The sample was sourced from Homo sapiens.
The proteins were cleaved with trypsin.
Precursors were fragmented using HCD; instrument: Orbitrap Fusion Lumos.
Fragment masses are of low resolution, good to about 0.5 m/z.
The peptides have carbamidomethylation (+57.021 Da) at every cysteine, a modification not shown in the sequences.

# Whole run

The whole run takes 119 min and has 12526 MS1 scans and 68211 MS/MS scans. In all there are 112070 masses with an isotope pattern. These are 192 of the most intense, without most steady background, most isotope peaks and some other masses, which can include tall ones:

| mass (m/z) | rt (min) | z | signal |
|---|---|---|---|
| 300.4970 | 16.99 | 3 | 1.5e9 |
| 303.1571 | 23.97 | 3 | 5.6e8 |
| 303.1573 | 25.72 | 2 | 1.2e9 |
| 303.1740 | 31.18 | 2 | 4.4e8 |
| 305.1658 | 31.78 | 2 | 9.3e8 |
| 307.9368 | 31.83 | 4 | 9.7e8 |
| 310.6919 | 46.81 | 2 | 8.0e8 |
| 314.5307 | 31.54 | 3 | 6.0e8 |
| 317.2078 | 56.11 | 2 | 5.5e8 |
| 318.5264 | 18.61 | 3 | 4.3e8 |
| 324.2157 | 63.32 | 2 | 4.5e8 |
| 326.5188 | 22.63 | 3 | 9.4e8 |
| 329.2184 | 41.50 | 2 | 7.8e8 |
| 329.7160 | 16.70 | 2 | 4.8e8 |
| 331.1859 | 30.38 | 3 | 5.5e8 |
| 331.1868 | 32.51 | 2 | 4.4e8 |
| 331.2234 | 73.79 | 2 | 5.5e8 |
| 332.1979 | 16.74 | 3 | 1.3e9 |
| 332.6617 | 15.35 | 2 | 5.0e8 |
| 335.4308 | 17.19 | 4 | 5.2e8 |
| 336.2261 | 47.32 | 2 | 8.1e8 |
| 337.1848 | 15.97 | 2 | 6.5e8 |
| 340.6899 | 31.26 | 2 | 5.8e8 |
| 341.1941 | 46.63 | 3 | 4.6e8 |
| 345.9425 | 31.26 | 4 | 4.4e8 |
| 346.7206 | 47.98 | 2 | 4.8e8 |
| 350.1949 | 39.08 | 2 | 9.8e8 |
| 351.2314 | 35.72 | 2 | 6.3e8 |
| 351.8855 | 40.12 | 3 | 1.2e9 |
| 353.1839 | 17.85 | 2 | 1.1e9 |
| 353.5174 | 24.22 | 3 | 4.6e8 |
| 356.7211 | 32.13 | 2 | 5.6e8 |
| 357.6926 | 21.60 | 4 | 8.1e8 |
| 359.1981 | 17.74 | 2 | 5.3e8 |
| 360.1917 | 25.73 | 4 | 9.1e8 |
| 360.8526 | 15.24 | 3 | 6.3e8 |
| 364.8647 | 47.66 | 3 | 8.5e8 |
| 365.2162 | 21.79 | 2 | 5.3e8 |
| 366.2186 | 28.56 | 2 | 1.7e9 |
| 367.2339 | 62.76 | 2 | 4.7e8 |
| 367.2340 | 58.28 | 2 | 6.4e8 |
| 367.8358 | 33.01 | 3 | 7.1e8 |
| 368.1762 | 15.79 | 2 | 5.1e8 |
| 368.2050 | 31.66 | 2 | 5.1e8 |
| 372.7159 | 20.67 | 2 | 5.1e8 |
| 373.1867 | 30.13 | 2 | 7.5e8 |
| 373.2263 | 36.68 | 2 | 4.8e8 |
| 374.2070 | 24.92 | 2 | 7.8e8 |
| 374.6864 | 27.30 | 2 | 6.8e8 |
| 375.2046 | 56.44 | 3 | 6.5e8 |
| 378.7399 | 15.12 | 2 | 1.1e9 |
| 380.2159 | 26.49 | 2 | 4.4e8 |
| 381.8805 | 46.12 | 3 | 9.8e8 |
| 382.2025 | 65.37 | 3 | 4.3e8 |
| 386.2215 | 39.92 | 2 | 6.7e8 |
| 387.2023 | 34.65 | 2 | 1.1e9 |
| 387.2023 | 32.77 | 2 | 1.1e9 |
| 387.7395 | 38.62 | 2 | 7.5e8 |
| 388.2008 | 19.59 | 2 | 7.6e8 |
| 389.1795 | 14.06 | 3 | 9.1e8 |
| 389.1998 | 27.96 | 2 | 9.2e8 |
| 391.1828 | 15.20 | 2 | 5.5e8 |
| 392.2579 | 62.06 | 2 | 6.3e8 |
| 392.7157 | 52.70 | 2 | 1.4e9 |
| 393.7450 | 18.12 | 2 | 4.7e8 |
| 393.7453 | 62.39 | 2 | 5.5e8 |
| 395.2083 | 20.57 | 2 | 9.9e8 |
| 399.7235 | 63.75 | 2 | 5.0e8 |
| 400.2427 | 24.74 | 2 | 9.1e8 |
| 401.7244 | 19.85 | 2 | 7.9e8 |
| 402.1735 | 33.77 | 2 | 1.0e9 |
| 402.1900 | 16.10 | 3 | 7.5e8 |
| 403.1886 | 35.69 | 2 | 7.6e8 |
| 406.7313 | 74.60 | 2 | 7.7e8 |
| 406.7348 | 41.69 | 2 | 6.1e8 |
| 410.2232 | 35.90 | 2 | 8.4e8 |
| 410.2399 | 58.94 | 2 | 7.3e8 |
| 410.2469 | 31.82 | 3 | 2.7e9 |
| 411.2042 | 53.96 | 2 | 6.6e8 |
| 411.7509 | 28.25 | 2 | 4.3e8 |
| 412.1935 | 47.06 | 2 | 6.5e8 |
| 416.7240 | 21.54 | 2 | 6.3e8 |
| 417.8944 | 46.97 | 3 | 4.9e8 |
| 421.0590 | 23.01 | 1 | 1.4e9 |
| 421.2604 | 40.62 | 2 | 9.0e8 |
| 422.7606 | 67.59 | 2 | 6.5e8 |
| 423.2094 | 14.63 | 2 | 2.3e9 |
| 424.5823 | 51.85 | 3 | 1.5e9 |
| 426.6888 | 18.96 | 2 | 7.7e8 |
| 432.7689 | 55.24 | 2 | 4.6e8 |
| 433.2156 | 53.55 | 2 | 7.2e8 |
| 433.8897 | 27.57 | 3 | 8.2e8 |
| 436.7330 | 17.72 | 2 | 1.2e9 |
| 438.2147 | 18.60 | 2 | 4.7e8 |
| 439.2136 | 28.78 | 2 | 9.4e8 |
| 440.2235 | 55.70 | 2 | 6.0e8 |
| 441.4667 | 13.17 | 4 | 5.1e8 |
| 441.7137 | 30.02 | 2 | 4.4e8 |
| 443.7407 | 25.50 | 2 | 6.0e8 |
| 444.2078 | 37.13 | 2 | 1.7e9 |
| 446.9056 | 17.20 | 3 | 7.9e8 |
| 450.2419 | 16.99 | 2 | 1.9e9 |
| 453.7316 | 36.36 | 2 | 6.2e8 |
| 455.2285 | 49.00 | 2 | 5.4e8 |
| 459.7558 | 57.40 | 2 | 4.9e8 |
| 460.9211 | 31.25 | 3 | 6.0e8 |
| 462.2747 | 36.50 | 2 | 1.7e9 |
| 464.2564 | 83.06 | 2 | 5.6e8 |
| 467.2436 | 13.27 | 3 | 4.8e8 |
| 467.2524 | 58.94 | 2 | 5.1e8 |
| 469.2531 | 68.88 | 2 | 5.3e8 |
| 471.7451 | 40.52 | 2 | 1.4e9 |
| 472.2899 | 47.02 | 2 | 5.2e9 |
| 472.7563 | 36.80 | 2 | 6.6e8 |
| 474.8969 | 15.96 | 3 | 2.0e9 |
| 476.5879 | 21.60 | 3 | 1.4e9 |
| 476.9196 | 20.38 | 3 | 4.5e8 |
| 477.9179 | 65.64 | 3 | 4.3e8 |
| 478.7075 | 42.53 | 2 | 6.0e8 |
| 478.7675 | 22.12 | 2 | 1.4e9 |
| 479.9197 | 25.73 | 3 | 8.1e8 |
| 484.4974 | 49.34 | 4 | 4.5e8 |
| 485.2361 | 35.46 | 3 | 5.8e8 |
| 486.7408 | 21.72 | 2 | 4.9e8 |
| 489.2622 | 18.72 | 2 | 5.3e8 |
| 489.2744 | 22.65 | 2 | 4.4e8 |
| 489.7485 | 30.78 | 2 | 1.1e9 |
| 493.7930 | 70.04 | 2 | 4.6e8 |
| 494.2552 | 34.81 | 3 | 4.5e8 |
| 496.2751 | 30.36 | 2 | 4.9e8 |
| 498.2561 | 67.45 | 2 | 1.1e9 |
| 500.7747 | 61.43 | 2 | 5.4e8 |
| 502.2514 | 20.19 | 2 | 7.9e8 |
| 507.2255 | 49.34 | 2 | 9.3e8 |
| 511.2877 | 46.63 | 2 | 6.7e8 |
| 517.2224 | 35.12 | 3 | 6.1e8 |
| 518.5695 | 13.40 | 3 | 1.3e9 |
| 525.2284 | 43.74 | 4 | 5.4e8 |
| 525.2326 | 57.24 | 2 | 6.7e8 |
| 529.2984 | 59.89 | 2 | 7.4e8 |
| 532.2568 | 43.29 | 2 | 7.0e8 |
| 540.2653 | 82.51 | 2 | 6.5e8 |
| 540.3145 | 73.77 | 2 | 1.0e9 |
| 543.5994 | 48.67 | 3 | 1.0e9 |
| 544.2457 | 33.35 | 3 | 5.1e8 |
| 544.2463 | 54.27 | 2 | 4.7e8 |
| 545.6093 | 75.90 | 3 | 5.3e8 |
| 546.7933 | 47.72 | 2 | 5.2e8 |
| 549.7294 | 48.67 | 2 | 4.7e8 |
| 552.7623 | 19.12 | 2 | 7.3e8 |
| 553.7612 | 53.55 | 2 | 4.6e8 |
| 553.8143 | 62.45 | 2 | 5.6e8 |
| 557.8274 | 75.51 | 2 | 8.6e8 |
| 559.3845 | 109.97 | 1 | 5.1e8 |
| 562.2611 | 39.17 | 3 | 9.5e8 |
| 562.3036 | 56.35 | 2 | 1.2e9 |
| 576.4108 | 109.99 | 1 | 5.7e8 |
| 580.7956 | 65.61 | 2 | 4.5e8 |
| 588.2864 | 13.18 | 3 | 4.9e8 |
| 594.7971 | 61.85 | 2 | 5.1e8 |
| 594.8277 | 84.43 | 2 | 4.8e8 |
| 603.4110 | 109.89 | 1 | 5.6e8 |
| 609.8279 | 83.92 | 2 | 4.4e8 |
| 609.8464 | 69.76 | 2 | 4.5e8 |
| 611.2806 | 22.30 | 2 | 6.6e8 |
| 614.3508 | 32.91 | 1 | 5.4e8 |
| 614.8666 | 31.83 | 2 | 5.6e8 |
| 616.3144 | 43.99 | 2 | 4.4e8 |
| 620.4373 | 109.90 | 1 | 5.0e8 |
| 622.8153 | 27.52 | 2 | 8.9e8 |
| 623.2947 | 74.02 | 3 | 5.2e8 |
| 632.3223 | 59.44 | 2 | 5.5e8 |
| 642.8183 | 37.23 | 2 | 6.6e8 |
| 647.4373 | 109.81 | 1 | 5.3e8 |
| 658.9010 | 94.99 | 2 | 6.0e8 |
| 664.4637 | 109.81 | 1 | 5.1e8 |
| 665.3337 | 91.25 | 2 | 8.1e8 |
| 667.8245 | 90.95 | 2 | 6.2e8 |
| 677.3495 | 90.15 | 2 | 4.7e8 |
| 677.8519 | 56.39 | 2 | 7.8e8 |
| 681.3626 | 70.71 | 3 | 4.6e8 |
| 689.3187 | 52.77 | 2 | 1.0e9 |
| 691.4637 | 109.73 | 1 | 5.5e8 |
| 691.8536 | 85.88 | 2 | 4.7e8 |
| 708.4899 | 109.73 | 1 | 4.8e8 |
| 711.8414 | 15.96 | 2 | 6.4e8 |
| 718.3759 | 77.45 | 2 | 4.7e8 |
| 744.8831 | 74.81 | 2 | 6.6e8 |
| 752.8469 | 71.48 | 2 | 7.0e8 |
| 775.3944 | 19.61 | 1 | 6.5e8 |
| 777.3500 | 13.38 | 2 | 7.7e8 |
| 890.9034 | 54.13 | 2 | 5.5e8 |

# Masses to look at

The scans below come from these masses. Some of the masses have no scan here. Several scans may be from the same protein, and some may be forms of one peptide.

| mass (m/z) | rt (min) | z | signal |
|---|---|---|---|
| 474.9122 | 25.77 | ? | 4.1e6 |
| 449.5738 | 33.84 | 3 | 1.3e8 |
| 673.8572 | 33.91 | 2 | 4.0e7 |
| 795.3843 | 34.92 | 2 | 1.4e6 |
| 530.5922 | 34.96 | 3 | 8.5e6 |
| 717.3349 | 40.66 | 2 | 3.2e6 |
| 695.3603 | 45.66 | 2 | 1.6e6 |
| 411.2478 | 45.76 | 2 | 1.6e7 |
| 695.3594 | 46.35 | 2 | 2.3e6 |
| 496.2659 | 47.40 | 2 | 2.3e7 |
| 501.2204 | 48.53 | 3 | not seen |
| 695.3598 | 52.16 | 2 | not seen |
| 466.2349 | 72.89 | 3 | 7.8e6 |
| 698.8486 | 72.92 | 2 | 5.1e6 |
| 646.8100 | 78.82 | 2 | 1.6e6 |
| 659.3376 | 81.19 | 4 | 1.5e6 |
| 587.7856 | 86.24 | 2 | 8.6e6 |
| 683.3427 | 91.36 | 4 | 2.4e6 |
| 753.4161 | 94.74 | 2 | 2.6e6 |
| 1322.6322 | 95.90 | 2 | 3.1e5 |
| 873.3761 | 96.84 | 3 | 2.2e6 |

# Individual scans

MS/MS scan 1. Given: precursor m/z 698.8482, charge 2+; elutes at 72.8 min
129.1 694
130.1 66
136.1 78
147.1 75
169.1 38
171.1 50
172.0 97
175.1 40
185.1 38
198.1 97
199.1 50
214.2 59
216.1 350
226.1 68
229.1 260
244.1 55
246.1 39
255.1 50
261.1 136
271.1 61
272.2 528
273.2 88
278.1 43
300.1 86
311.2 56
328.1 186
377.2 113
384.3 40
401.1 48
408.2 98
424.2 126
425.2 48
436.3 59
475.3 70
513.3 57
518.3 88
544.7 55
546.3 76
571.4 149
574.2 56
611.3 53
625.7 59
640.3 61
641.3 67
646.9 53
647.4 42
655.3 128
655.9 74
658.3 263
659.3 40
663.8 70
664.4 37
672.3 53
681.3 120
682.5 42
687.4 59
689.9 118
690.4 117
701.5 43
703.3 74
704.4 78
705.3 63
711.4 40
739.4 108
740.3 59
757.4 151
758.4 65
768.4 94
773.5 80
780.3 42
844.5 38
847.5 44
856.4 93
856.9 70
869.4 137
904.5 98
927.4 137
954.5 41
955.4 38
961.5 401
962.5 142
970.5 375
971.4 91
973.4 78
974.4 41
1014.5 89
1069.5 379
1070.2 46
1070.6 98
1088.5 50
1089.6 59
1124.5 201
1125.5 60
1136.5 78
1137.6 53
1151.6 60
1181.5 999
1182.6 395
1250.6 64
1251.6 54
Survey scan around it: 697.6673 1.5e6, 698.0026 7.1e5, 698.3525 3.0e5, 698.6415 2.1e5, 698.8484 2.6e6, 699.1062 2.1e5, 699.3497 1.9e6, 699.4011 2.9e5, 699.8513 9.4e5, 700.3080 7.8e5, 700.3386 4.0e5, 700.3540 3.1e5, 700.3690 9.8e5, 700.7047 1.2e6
Identified fragments:
- 147.1: y1
- 261.1: y2
- 424.2: y3
- 571.4: y4
- 658.3: y5
- 757.4: y6
- 904.5: y7
- 961.5: y8
- 1124.5: y9
- 1181.5: y10
- 655.3: y11^2
- 216.1: b2
- 273.2: b3
- 436.3: b4
- 739.4: b7
- 973.4: b9
- 1136.5: b10
- 1250.6: b11
- 129.1: y1-H2O
- 244.1: y2-NH3
- 641.3: y5-NH3
- 198.1: b2-H2O
- 255.1: b3-H2O
- 475.3: b5-H2O
- 408.2: a4
- 711.4: a7
- 689.9: precursor-H2O^2
- 136.1: Imm-Y
- 425.2: y3 M+1
- 659.3: y5 M+1
- 758.4: y6 M+1
- 962.5: y8 M+1
- 974.4: b9 M+1
- 1125.5: y9 M+1
- 1137.6: b10 M+1
- 1182.6: y10 M+1
- 1251.6: b11 M+1
Suggested sequence: SKGYGFVSFYNK [confident]
Source protein: Nucleolysin TIAR (TIAL1, Q01085)

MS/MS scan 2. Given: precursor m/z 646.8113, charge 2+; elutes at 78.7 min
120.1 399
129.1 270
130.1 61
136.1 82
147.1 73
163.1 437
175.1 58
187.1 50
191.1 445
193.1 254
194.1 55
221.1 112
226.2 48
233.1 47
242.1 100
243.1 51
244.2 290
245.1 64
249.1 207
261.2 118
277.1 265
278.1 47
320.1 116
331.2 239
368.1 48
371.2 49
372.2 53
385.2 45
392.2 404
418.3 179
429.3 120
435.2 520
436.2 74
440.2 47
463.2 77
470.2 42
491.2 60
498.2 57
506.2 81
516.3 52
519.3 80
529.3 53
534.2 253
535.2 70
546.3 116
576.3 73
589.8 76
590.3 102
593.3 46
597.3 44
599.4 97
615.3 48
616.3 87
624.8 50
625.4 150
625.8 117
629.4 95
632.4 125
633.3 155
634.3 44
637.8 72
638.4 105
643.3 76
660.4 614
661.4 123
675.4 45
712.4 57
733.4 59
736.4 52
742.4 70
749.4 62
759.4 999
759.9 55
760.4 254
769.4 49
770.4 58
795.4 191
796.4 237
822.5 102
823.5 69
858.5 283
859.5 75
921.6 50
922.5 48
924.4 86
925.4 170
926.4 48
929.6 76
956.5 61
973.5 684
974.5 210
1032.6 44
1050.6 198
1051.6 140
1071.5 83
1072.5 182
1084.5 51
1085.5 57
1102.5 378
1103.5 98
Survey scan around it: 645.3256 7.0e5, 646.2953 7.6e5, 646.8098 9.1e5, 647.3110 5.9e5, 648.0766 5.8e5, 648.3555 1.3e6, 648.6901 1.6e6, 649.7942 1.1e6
Identified fragments:
- 147.1: y1
- 244.2: y2
- 331.2: y3
- 418.3: y4
- 546.3: y5
- 660.4: y6
- 759.4: y7
- 858.5: y8
- 973.5: y9
- 1102.5: y10
- 191.1: b1
- 320.1: b2
- 435.2: b3
- 534.2: b4
- 633.3: b5
- 129.1: y1-H2O
- 226.2: y2-H2O
- 529.3: y5-NH3
- 643.3: y6-NH3
- 742.4: y7-NH3
- 956.5: y9-NH3
- 1084.5: y10-H2O
- 516.3: b4-H2O
- 615.3: b5-H2O
- 163.1: a1
- 506.2: a4
- 637.8: precursor-H2O^2
- 120.1: Imm-F
- 436.2: b3 M+1
- 535.2: b4 M+1
- 634.3: b5 M+1
- 661.4: y6 M+1
- 859.5: y8 M+1
- 974.5: y9 M+1
- 1103.5: y10 M+1
Suggested sequence: (carb)-FEDVVNQSSPK [fairly confident]
Source protein: Nucleolysin TIAR (TIAL1, Q01085)

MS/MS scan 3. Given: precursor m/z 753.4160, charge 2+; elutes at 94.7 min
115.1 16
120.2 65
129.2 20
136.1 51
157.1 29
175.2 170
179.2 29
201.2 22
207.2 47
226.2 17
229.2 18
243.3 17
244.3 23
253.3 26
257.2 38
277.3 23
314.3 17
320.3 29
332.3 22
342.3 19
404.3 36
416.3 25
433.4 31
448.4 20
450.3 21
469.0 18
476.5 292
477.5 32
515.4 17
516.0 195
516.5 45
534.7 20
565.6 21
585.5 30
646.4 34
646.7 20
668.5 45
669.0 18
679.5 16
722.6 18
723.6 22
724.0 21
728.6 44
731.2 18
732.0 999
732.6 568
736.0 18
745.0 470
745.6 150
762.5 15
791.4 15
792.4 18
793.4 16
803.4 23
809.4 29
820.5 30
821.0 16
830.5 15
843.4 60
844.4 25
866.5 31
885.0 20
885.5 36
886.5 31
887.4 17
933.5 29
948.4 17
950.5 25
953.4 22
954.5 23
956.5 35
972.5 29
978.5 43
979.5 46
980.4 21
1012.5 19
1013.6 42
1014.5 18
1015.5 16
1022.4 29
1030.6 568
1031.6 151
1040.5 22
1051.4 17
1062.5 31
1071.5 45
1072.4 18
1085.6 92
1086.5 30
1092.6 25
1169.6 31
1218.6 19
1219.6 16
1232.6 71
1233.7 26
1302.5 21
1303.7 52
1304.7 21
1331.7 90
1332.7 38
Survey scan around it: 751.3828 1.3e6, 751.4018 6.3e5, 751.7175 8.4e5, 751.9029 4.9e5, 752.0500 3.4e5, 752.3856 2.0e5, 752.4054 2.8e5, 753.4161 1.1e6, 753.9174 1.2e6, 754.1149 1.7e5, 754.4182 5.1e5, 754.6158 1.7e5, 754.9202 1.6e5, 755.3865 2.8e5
Identified fragments:
- 175.2: y1
- 933.5: y8
- 1030.6: y9
- 516.0: y9^2
- 207.2: b1
- 476.5: b3
- 885.5: b7
- 972.5: b8
- 1085.6: b9
- 1232.6: b10
- 1331.7: b11
- 157.1: y1-H2O
- 257.2: y2-NH3
- 404.3: y3-NH3
- 1013.6: y9-NH3
- 1169.6: y10-NH3
- 954.5: b8-H2O
- 179.2: a1
- 120.2: Imm-F
- 136.1: Imm-Y
- 477.5: b3 M+1
- 1014.5: y9-NH3 M+1
- 1031.6: y9 M+1
- 1086.5: b9 M+1
- 1233.7: b10 M+1
- 1332.7: b11 M+1
Suggested sequence: (carb)-YLRPPNTSLFVR [fairly confident]
Source protein: Serine/arginine-rich splicing factor 10 (SRSF10, O75494)

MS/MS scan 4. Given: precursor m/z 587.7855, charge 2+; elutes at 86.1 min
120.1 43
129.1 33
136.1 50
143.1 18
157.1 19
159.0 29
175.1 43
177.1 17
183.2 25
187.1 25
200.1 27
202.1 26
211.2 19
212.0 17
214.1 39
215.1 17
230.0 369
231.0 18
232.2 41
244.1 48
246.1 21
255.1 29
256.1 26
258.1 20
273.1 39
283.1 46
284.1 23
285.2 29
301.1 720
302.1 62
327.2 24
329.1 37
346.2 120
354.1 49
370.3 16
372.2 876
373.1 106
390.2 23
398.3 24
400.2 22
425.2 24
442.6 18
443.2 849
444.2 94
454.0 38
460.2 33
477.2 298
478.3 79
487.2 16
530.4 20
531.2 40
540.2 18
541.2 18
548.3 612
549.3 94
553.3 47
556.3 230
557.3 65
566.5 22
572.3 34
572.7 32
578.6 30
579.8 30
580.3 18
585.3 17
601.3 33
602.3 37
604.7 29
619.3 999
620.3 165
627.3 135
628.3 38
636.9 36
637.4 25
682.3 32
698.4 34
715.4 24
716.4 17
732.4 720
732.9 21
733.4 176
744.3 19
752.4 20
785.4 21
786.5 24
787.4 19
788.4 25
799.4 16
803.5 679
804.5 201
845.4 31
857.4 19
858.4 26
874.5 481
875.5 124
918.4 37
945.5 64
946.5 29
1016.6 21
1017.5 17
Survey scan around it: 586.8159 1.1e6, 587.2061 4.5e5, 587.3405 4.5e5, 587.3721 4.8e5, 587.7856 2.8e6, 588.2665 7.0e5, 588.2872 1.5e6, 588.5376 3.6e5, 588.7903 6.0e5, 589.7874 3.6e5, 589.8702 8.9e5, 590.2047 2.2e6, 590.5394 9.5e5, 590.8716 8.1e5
Identified fragments:
- 175.1: y1
- 232.2: y2
- 346.2: y3
- 477.2: y4
- 548.3: y5
- 619.3: y6
- 732.4: y7
- 803.5: y8
- 874.5: y9
- 945.5: y10
- 1016.6: y11
- 159.0: b1
- 230.0: b2
- 301.1: b3
- 372.2: b4
- 443.2: b5
- 556.3: b6
- 627.3: b7
- 698.4: b8
- 329.1: y3-NH3
- 460.2: y4-NH3
- 531.2: y5-NH3
- 601.3: y6-H2O
- 602.3: y6-NH3
- 715.4: y7-NH3
- 785.4: y8-H2O
- 786.5: y8-NH3
- 283.1: b3-H2O
- 354.1: b4-H2O
- 425.2: b5-H2O
- 202.1: a2
- 273.1: a3
- 373.1: b4 M+1
- 444.2: b5 M+1
- 478.3: y4 M+1
- 549.3: y5 M+1
- 557.3: b6 M+1
- 620.3: y6 M+1
- 628.3: b7 M+1
- 804.5: y8 M+1
- 875.5: y9 M+1
- 946.5: y10 M+1
- 1017.5: y11 M+1
Suggested sequence: (carb)-DAAAALAAMNGR [fairly confident]
Source protein: Nucleolysin TIAR (TIAL1, Q01085)

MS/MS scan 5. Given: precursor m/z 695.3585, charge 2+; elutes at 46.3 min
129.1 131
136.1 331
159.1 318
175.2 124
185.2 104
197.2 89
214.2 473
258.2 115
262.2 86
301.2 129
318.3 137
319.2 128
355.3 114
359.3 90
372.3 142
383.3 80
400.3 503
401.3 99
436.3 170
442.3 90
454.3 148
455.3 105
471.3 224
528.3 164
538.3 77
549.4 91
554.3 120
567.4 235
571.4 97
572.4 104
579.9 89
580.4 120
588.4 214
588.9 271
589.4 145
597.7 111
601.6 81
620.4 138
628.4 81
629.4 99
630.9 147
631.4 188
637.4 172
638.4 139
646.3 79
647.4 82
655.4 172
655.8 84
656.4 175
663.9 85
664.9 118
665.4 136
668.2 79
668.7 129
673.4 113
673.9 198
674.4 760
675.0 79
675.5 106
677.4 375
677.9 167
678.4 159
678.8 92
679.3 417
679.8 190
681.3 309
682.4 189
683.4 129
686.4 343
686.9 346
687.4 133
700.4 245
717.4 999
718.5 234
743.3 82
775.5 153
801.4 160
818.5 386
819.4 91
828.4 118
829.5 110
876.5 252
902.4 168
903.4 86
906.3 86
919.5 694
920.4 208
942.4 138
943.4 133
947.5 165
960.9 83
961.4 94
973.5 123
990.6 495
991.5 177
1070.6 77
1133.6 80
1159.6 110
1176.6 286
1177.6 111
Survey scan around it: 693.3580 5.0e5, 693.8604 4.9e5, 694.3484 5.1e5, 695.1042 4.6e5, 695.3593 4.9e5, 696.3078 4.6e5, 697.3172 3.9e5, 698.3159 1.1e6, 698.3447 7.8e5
Identified fragments:
- 318.3: y2
- 620.4: y5
- 717.4: y6
- 359.3: y6^2
- 818.5: y7
- 919.5: y8
- 990.6: y9
- 1176.6: y10
- 588.9: y10^2
- 214.2: b2
- 400.3: b3
- 471.3: b4
- 572.4: b5
- 673.4: b6
- 129.1: y1-H2O
- 301.2: y2-NH3
- 700.4: y6-NH3
- 801.4: y7-NH3
- 902.4: y8-NH3
- 973.5: y9-NH3
- 1159.6: y10-NH3
- 197.2: b2-NH3
- 383.3: b3-NH3
- 454.3: b4-NH3
- 554.3: b5-H2O
- 655.4: b6-H2O
- 656.4: b6-NH3
- 372.3: a3
- 686.4: precursor-H2O^2
- 159.1: Imm-W
- 401.3: b3 M+1
- 718.5: y6 M+1
- 819.4: y7 M+1
- 903.4: y8-NH3 M+1
- 920.4: y8 M+1
- 991.5: y9 M+1
- 1177.6: y10 M+1
Suggested sequence: VNWATTPSSQK(carb)K [fairly confident]
Source protein: Nucleolysin TIAR (TIAL1, Q01085) (or a close relative)

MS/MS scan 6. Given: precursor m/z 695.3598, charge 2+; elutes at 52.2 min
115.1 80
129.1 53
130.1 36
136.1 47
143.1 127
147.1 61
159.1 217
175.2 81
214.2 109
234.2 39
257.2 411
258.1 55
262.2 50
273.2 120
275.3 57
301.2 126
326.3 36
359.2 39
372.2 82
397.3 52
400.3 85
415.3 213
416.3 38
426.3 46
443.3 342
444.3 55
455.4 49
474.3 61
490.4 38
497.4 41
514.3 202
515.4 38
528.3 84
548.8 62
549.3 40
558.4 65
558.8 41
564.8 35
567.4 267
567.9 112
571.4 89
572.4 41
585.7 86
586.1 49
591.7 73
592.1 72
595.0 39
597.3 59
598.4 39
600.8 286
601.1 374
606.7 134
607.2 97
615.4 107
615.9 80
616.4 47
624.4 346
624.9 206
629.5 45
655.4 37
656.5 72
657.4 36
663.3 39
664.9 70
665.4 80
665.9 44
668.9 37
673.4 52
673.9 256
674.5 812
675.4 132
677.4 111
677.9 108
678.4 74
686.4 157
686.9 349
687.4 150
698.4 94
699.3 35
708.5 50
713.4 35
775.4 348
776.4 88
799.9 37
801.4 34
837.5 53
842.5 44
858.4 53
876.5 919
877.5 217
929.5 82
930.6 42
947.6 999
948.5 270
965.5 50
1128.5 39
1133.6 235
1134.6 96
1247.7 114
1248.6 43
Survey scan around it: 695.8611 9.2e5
Identified fragments:
- 147.1: y1
- 275.3: y2
- 490.4: y4
- 674.5: y6
- 775.4: y7
- 876.5: y8
- 947.6: y9
- 474.3: y9^2
- 1133.6: y10
- 567.4: y10^2
- 1247.7: y11
- 624.4: y11^2
- 143.1: b1
- 257.2: b2
- 443.3: b3
- 514.3: b4
- 615.4: b5
- 129.1: y1-H2O
- 656.5: y6-H2O
- 858.4: y8-H2O
- 929.5: y9-H2O
- 426.3: b3-NH3
- 497.4: b4-NH3
- 597.3: b5-H2O
- 698.4: b6-H2O
- 115.1: a1
- 415.3: a3
- 686.4: precursor-H2O^2
- 159.1: Imm-W
- 444.3: b3 M+1
- 515.4: b4 M+1
- 675.4: y6 M+1
- 776.4: y7 M+1
- 877.5: y8 M+1
- 948.5: y9 M+1
- 1134.6: y10 M+1
- 1248.6: y11 M+1
Suggested sequence: (carb)-VNWATTPSSQKK [fairly confident]
Source protein: Nucleolysin TIAR (TIAL1, Q01085) (or a close relative)

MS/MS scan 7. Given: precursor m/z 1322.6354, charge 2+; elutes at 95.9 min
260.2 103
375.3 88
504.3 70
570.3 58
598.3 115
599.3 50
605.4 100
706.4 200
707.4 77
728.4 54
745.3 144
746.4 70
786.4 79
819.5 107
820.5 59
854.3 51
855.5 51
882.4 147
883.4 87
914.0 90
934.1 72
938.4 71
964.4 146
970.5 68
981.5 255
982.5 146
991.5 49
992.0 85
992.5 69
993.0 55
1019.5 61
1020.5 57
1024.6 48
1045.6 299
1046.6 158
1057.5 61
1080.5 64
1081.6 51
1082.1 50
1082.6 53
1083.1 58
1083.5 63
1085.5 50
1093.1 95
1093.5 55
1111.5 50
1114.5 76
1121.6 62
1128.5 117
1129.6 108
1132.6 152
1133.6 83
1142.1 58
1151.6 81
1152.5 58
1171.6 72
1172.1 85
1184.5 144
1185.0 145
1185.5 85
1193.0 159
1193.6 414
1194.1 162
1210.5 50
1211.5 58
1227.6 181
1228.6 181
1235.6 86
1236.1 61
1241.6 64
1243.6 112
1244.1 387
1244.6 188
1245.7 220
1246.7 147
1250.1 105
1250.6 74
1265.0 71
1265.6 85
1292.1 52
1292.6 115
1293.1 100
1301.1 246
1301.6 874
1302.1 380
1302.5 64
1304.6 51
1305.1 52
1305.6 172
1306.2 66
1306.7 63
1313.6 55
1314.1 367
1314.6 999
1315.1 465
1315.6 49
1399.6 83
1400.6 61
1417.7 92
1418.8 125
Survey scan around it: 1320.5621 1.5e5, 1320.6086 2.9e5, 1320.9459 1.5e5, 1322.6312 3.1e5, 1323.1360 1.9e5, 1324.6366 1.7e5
Identified fragments:
- 375.3: y3
- 504.3: y4
- 605.4: y5
- 706.4: y6
- 819.5: y7
- 1045.6: y9
- 1132.6: y10
- 1245.7: y11
- 1417.7: y13
- 1244.1: y22^2
- 598.3: b5
- 745.3: b6
- 882.4: b7
- 981.5: b8
- 1128.5: b9
- 1227.6: b10
- 1399.6: b12
- 1114.5: y10-H2O
- 728.4: b6-NH3
- 964.4: b8-NH3
- 1111.5: b9-NH3
- 1210.5: b10-NH3
- 570.3: a5
- 854.3: a7
- 260.2: y2 or b2
- 1193.0: y21^2 or b21^2
- 599.3: b5 M+1
- 707.4: y6 M+1
- 746.4: b6 M+1
- 820.5: y7 M+1
- 883.4: b7 M+1
- 982.5: b8 M+1
- 1046.6: y9 M+1
- 1133.6: y10 M+1
- 1246.7: y11 M+1
Suggested sequence: (carb)-DTSNHFHVFVGDLSPEITTEDIK [doubtful]
Source protein: Nucleolysin TIAR (TIAL1, Q01085), if the peptide is right

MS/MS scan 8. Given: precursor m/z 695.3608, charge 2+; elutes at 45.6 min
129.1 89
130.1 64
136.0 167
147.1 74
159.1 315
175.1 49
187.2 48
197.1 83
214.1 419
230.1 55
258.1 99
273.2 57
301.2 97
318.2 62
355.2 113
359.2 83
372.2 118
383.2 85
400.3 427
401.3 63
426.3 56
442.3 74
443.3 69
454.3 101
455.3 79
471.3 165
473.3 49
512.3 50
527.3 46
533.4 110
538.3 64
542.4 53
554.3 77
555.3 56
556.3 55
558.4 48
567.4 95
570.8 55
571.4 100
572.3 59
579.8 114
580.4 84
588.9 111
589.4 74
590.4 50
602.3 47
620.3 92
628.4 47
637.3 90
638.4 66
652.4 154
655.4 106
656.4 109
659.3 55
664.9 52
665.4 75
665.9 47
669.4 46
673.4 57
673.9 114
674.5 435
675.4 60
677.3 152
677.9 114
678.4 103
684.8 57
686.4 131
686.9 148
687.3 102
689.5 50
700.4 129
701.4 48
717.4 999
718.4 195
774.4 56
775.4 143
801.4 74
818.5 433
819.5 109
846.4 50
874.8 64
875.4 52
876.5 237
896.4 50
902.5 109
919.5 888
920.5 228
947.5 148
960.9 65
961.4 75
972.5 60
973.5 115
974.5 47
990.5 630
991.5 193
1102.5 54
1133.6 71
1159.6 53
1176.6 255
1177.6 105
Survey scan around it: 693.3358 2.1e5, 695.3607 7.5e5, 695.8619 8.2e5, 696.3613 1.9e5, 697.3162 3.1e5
Same precursor as scan 5. The peaks in common include scan 5's y5, y6, y6^2, y7, y8, y9, y10 and y10^2.
Identified fragments:
- 147.1: y1
- 318.2: y2
- 533.4: y4
- 620.3: y5
- 717.4: y6
- 359.2: y6^2
- 818.5: y7
- 919.5: y8
- 990.5: y9
- 1176.6: y10
- 588.9: y10^2
- 214.1: b2
- 400.3: b3
- 471.3: b4
- 572.3: b5
- 673.4: b6
- 129.1: y1-H2O
- 301.2: y2-NH3
- 602.3: y5-H2O
- 700.4: y6-NH3
- 801.4: y7-NH3
- 902.5: y8-NH3
- 972.5: y9-H2O
- 973.5: y9-NH3
- 1159.6: y10-NH3
- 197.1: b2-NH3
- 383.2: b3-NH3
- 454.3: b4-NH3
- 554.3: b5-H2O
- 655.4: b6-H2O
- 656.4: b6-NH3
- 372.2: a3
- 686.4: precursor-H2O^2
- 159.1: Imm-W
- 401.3: b3 M+1
- 701.4: y6-NH3 M+1
- 718.4: y6 M+1
- 819.5: y7 M+1
- 920.5: y8 M+1
- 974.5: y9-NH3 M+1
- 991.5: y9 M+1
- 1177.6: y10 M+1
Suggested sequence: VNWATTPSSQK(carb)K [fairly confident]
Source protein: Nucleolysin TIAR (TIAL1, Q01085) (or a close relative)

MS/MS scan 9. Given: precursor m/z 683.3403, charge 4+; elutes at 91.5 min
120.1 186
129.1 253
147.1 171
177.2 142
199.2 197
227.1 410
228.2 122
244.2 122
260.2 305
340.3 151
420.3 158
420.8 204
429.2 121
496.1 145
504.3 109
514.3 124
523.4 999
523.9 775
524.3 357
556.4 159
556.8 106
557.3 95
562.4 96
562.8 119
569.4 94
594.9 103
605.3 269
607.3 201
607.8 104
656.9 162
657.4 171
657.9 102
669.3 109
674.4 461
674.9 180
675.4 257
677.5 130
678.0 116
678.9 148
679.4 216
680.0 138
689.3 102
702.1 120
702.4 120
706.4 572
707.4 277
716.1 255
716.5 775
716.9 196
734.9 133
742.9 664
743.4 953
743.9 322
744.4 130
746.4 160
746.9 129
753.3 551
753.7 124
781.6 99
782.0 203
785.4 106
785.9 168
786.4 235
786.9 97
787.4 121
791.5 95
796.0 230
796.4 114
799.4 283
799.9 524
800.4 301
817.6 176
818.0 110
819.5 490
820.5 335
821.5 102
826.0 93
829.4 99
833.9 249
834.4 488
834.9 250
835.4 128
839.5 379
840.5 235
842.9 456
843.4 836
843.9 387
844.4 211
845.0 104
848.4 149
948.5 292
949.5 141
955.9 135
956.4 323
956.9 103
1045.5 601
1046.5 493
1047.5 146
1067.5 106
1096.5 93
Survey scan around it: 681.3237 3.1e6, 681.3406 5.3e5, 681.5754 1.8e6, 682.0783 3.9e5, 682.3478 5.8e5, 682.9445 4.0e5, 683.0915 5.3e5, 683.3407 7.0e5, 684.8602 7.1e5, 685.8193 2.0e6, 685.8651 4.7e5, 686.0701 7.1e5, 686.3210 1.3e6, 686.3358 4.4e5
Identified fragments:
- 147.1: y1
- 260.2: y2
- 504.3: y4
- 605.3: y5
- 706.4: y6
- 819.5: y7
- 948.5: y8
- 1045.5: y9
- 523.4: y9^2
- 244.2: b2
- 607.3: b10^2
- 656.9: b11^2
- 742.9: b13^2
- 799.4: b14^2
- 842.9: b15^2
- 956.4: b17^2
- 129.1: y1-H2O
- 689.3: y6-NH3
- 227.1: b2-NH3
- 678.9: precursor-H2O^4
- 120.1: Imm-F
- 707.4: y6 M+1
- 820.5: y7 M+1
- 949.5: y8 M+1
- 1046.5: y9 M+1
Suggested sequence: KDTSNHFHVFVGDLSPEITTEDIK via the M+1 peak [leaning]; KDTSN(deam)HFHVFVGDLSPEITTEDIK [doubtful]
A deamidated peptide is hard to tell from a heavier isotope of the unmodified one.
Source protein: Nucleolysin TIAR (TIAL1, Q01085)

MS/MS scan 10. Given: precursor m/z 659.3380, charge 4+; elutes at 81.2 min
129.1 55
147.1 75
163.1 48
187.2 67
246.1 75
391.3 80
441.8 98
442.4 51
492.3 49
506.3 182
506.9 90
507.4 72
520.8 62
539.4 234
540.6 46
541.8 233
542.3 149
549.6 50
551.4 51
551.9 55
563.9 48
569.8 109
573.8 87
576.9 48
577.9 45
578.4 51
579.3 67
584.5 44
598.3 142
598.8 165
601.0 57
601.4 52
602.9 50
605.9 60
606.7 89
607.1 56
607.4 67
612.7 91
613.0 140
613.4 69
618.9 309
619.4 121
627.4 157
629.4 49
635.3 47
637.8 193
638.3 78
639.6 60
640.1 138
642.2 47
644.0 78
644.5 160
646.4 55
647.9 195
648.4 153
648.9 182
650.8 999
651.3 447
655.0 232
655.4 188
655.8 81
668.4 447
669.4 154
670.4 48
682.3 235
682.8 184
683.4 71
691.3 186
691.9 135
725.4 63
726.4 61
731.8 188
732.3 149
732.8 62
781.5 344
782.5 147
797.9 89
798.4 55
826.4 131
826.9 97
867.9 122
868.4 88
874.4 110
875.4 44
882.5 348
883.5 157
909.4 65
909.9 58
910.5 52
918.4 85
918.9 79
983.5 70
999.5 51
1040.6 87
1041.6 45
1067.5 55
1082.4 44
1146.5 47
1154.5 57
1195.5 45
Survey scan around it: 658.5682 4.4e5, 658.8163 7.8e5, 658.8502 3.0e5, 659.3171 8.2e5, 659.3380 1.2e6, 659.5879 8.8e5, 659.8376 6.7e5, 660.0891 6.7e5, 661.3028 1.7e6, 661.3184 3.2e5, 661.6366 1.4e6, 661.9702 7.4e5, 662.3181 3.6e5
Identified fragments:
- 147.1: y1
- 246.1: y2
- 539.4: y5
- 668.4: y6
- 781.5: y7
- 882.5: y8
- 983.5: y9
- 492.3: y9^2
- 1040.6: y10
- 520.8: y10^2
- 732.3: b6
- 874.4: b8
- 506.3: b9^2
- 541.8: b10^2
- 1195.5: b11
- 598.3: b11^2
- 647.9: b12^2
- 691.3: b13^2
- 797.9: b15^2
- 826.4: b16^2
- 129.1: y1-H2O
- 682.3: b13-H2O^2
- 731.8: b14-H2O^2
- 867.9: b17-H2O^2
- 163.1: a1
- 441.8: y8^2 or y13-H2O^3
- 627.4: y12^2 or b5-H2O
- 655.0: precursor-H2O^4
- 540.6: y5 M+1
- 669.4: y6 M+1
- 782.5: y7 M+1
- 875.4: b8 M+1
- 883.5: y8 M+1
- 1041.6: y10 M+1
Suggested sequence: (carb)-FSTHESAAHAIVSVNGTTIEGHVVK [leaning]
Source protein: Nucleolysin TIAR (TIAL1, Q01085), if the peptide is right

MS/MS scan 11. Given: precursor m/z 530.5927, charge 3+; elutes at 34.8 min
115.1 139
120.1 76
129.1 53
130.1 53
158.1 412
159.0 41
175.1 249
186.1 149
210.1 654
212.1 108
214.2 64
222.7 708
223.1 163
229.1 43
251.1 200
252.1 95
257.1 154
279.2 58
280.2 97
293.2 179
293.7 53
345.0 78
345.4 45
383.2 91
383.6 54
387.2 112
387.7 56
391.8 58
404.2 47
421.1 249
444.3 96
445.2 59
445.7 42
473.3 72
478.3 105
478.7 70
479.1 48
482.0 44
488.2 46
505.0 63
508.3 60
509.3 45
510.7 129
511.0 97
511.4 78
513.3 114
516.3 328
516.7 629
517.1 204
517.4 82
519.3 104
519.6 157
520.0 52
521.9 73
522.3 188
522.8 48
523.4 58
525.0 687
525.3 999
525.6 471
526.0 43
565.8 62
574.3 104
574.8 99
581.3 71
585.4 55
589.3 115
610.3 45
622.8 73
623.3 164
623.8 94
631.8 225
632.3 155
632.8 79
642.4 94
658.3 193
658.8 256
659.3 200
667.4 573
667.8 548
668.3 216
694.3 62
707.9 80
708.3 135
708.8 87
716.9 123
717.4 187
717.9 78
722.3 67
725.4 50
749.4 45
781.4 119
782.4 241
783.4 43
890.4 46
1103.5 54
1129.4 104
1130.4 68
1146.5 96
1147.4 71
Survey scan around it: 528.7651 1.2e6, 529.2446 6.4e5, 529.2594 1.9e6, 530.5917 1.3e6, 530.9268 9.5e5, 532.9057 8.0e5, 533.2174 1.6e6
Identified fragments:
- 175.1: y1
- 444.3: y3
- 574.8: y9^2
- 631.8: y10^2
- 667.4: y11^2
- 716.9: y12^2
- 158.1: b1
- 257.1: b2
- 659.3: b6
- 516.3: b9^2
- 1146.5: b10
- 229.1: a2
- 525.0: precursor-H2O^3
- 1147.4: b10 M+1
Suggested sequence: (carb)-NVADDTRSEDLRR [fairly confident]
Source protein: Serine/arginine-rich splicing factor 10 (SRSF10, O75494)

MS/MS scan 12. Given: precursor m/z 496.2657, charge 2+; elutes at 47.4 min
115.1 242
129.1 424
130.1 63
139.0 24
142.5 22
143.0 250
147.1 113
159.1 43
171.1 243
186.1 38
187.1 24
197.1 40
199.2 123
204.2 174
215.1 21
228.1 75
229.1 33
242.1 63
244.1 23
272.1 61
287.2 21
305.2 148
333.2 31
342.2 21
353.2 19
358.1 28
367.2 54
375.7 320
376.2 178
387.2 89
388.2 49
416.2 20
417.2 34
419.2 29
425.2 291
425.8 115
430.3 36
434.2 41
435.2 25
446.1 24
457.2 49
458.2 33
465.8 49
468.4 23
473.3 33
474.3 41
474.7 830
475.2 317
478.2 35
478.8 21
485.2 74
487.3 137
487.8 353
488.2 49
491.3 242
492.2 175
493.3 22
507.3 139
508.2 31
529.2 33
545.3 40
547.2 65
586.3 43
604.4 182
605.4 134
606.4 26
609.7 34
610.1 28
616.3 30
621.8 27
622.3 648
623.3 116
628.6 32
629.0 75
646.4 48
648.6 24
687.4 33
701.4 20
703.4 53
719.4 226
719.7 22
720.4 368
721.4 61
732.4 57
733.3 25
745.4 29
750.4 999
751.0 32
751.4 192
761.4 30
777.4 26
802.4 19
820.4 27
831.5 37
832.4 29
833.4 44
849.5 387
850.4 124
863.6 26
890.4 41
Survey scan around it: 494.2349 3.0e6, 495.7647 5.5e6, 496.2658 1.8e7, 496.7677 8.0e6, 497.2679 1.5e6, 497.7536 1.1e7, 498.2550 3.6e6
Identified fragments:
- 147.1: y1
- 204.2: y2
- 305.2: y3
- 376.2: y4
- 507.3: y5
- 622.3: y6
- 750.4: y7
- 375.7: y7^2
- 849.5: y8
- 425.2: y8^2
- 143.0: b1
- 242.1: b2
- 485.2: b4
- 616.3: b5
- 687.4: b6
- 129.1: y1-H2O
- 287.2: y3-H2O
- 604.4: y6-H2O
- 732.4: y7-H2O
- 831.5: y8-H2O
- 353.2: b3-NH3
- 115.1: a1
- 342.2: a3
- 487.3: precursor-H2O^2
- 508.2: y5 M+1
- 623.3: y6 M+1
- 850.4: y8 M+1
Suggested sequence: (carb)-VVKDMATGK [fairly confident]
Source protein: Nucleolysin TIAR (TIAL1, Q01085) (or a close relative)

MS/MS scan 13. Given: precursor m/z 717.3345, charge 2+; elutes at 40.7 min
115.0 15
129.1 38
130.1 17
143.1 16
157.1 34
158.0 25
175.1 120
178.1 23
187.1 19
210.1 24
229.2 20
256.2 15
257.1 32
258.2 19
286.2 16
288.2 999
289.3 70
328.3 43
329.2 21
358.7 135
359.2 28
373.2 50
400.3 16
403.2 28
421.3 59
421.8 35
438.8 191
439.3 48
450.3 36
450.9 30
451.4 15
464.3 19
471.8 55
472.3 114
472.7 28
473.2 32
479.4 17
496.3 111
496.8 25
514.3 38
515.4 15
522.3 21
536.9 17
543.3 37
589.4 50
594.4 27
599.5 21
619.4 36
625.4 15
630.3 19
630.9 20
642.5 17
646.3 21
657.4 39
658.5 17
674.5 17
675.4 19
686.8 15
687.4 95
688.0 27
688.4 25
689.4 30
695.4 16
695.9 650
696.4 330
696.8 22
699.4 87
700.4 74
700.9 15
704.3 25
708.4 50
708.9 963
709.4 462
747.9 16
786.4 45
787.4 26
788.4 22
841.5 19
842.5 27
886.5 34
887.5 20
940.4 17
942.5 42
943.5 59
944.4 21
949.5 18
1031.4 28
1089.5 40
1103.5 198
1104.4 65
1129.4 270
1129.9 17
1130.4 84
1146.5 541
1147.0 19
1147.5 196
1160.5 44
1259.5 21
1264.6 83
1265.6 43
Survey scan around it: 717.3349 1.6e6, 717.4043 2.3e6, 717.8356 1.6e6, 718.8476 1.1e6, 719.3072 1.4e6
Against scan 11, the neutral mass is about 156.10 Da lighter. Shared peaks include scan 11's b2, b10 and y1. Moved by the same mass, divided by the ion's charge: scan 11's y3 to 288.2 (y2 here), y9^2 to 496.3 (y8^2 here), y11^2 to 589.4 (y10^2 here).
Identified fragments:
- 175.1: y1
- 288.2: y2
- 403.2: y3
- 619.4: y5
- 438.8: y7^2
- 496.3: y8^2
- 589.4: y10^2
- 257.1: b2
- 328.3: b3
- 1031.4: b9
- 1146.5: b10
- 157.1: y1-H2O
- 514.3: y4-H2O
- 1089.5: y9-NH3
- 1160.5: y10-NH3
- 1129.4: b10-NH3
- 708.4: precursor-H2O^2
Suggested sequence: (carb)-NVADDTRSEDLR [leaning]
Source protein: Serine/arginine-rich splicing factor 10 (SRSF10, O75494), if the peptide is right

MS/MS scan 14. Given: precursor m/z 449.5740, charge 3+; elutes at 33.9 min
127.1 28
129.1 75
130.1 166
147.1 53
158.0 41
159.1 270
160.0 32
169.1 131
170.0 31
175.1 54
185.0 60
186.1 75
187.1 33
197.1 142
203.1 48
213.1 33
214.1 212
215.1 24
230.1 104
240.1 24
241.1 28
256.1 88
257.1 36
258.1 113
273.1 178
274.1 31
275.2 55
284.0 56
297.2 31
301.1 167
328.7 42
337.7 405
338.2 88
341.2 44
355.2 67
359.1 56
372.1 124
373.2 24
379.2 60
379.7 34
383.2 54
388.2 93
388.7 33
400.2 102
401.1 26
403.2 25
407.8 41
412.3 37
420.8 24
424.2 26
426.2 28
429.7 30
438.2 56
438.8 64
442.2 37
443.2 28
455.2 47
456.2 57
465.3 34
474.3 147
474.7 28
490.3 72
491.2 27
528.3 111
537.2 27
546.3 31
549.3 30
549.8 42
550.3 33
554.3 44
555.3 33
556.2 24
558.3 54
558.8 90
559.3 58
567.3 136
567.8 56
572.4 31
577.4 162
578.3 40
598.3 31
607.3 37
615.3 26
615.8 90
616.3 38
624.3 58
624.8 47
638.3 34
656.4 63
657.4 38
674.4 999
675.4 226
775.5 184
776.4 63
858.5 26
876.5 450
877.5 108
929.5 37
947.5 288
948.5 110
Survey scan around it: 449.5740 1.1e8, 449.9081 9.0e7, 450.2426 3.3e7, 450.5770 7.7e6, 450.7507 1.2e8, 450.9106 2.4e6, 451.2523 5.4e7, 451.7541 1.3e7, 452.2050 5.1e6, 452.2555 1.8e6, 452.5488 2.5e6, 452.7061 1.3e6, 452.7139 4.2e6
Relative to scan 5, the neutral mass is about 43.00 Da lighter. Shared peaks include scan 5's b2, b3 and b5. Moved by the same mass, divided by the ion's charge: that scan's y2 to 275.2, y5 to 577.4, y6 to 674.4, y6^2 to 338.2, y7 to 775.5.
Identified fragments:
- 147.1: y1
- 275.2: y2
- 403.2: y3
- 490.3: y4
- 577.4: y5
- 674.4: y6
- 338.2: y6^2
- 775.5: y7
- 388.2: y7^2
- 876.5: y8
- 438.8: y8^2
- 947.5: y9
- 474.3: y9^2
- 567.3: y10^2
- 624.3: y11^2
- 214.1: b2
- 400.2: b3
- 572.4: b5
- 130.1: y1-NH3
- 258.1: y2-NH3
- 197.1: b2-NH3
- 383.2: b3-NH3
- 554.3: b5-H2O
- 186.1: a2
- 372.1: a3
- 615.8: y11-NH3^2 or y11-H2O^2
- 159.1: Imm-W
- 401.1: b3 M+1
- 491.2: y4 M+1
- 578.3: y5 M+1
- 675.4: y6 M+1
- 776.4: y7 M+1
- 877.5: y8 M+1
- 948.5: y9 M+1
Suggested sequence: VNWATTPSSQKK [confident]
Source protein: Nucleolysin TIAR (TIAL1, Q01085) (or a close relative)

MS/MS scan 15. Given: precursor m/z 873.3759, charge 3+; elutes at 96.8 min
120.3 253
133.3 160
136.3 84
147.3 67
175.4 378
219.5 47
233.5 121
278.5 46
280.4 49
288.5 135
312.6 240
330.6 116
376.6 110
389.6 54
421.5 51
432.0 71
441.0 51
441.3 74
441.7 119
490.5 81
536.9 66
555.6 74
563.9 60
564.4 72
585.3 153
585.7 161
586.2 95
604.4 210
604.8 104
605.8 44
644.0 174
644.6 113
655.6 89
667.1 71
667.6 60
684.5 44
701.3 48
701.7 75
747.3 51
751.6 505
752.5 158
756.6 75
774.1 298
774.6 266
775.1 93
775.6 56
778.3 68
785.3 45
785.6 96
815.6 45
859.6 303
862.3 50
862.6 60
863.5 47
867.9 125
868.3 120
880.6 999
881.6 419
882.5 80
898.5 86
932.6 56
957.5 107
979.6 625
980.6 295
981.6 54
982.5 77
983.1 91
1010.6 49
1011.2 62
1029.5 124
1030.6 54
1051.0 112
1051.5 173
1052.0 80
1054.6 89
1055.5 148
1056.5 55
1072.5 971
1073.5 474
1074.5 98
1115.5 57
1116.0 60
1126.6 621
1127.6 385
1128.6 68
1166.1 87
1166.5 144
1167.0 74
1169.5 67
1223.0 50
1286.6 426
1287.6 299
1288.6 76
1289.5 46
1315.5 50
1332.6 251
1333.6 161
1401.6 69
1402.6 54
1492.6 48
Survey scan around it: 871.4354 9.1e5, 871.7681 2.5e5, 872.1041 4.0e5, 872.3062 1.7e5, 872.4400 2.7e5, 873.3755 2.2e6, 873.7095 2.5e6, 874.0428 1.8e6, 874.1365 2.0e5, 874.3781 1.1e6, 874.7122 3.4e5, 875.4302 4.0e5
Identified fragments:
- 175.4: y1
- 312.6: y2
- 441.3: y3
- 604.4: y4
- 751.6: y5
- 376.6: y5^2
- 880.6: y6
- 441.0: y6^2
- 979.6: y7
- 1126.6: y8
- 563.9: y8^2
- 1286.6: y9
- 644.0: y9^2
- 774.1: y11^2
- 982.5: y15^2
- 1051.0: y16^2
- 1166.1: y18^2
- 655.6: b5
- 756.6: b6
- 957.5: b8
- 1072.5: b9
- 536.9: b9^2
- 1169.5: b10
- 585.7: b10^2
- 1332.6: b11
- 667.1: b11^2
- 1492.6: b12
- 862.6: y6-H2O
- 1054.6: b9-H2O
- 1055.5: b9-NH3
- 147.3: a1
- 490.5: y7^2 or a4
- 120.3: Imm-F
- 136.3: Imm-Y
- 752.5: y5 M+1
- 881.6: y6 M+1
- 980.6: y7 M+1
- 1056.5: b9-NH3 M+1
- 1073.5: b9 M+1
- 1127.6: y8 M+1
- 1287.6: y9 M+1
- 1333.6: b11 M+1
Suggested sequence: (carb)-MITEHTSNDPYCFVEFYEHR [doubtful]
Source protein: Nucleolysin TIAR (TIAL1, Q01085), if the peptide is right

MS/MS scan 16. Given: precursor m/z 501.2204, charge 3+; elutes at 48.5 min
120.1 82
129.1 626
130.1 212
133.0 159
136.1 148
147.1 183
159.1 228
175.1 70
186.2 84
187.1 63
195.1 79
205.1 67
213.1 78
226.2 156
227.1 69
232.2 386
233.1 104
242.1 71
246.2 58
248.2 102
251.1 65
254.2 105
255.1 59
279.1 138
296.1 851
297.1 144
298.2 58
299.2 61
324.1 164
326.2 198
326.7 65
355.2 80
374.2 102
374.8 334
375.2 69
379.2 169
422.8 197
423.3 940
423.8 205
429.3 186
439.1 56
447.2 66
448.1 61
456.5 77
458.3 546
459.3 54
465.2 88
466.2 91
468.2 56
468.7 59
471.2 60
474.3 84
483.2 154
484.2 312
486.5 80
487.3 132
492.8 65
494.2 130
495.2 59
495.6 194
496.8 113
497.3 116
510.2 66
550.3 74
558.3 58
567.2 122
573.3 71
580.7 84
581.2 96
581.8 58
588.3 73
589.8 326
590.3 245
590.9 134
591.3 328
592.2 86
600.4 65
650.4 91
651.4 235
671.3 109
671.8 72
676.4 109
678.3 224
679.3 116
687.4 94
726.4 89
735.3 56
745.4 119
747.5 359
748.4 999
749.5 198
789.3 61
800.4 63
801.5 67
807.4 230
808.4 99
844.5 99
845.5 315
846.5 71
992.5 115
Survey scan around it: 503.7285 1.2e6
Identified fragments:
- 147.1: y1
- 248.2: y2
- 379.2: y3
- 494.2: y4
- 591.3: y5
- 807.4: y7
- 468.2: y8^2
- 992.5: y9
- 589.8: y10^2
- 671.3: y11^2
- 324.1: b2
- 510.2: b3
- 567.2: b4
- 129.1: y1-H2O
- 573.3: y5-H2O
- 133.0: a1
- 296.1: a2
- 136.1: Imm-Y
- 159.1: Imm-W
- 495.2: y4 M+1
- 592.2: y5 M+1
- 808.4: y7 M+1
Suggested sequence: CYWGKESPDMTK [confident]
Source protein: Nucleolysin TIAR (TIAL1, Q01085)

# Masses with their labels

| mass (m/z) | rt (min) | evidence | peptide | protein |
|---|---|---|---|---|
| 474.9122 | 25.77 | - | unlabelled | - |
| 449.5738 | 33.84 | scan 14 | VNWATTPSSQKK | TIAL1 (or a close relative) |
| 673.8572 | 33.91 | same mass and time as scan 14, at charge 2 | VNWATTPSSQKK | TIAL1 (or a close relative) |
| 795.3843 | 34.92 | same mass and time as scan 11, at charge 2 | (carb)-NVADDTRSEDLRR | SRSF10 |
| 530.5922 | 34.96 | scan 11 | (carb)-NVADDTRSEDLRR | SRSF10 |
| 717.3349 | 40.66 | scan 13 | (carb)-NVADDTRSEDLR (uncertain) | SRSF10, if the peptide is right |
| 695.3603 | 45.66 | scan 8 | VNWATTPSSQK(carb)K | TIAL1 (or a close relative) |
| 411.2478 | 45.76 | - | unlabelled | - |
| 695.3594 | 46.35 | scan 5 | VNWATTPSSQK(carb)K | TIAL1 (or a close relative) |
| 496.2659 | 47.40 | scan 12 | (carb)-VVKDMATGK | TIAL1 (or a close relative) |
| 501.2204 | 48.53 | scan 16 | CYWGKESPDMTK | TIAL1 |
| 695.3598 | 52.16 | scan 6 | (carb)-VNWATTPSSQKK | TIAL1 (or a close relative) |
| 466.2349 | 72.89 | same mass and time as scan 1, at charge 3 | SKGYGFVSFYNK | TIAL1 |
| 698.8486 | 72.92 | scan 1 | SKGYGFVSFYNK | TIAL1 |
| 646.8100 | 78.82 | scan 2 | (carb)-FEDVVNQSSPK | TIAL1 |
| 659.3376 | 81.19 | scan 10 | (carb)-FSTHESAAHAIVSVNGTTIEGHVVK (uncertain) | TIAL1, if the peptide is right |
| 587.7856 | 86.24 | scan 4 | (carb)-DAAAALAAMNGR | TIAL1 |
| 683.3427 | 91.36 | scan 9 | KDTSNHFHVFVGDLSPEITTEDIK via the M+1 peak (uncertain) | TIAL1 |
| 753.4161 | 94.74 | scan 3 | (carb)-YLRPPNTSLFVR | SRSF10 |
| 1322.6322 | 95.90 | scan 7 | (carb)-DTSNHFHVFVGDLSPEITTEDIK (only a guess) | TIAL1, if the peptide is right |
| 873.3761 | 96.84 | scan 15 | (carb)-MITEHTSNDPYCFVEFYEHR (only a guess) | TIAL1, if the peptide is right |

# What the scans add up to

- Scans 1, 2, 4, 5, 6, 8, 9, 12, 14 and 16: 7 peptides of Nucleolysin TIAR (TIAL1, Q01085). These scans cover residues 60-71, 80-114, 128-148, 193-203 and 272-283 of its 375 residues. 2 of the peptides could also come from a close relative. Scans 7, 10 and 15 may belong here too.
- Scans 3 and 11: 2 peptides of Serine/arginine-rich splicing factor 10 (SRSF10, O75494). These scans cover residues 4-28 of its 262 residues. Scan 13 may belong here too.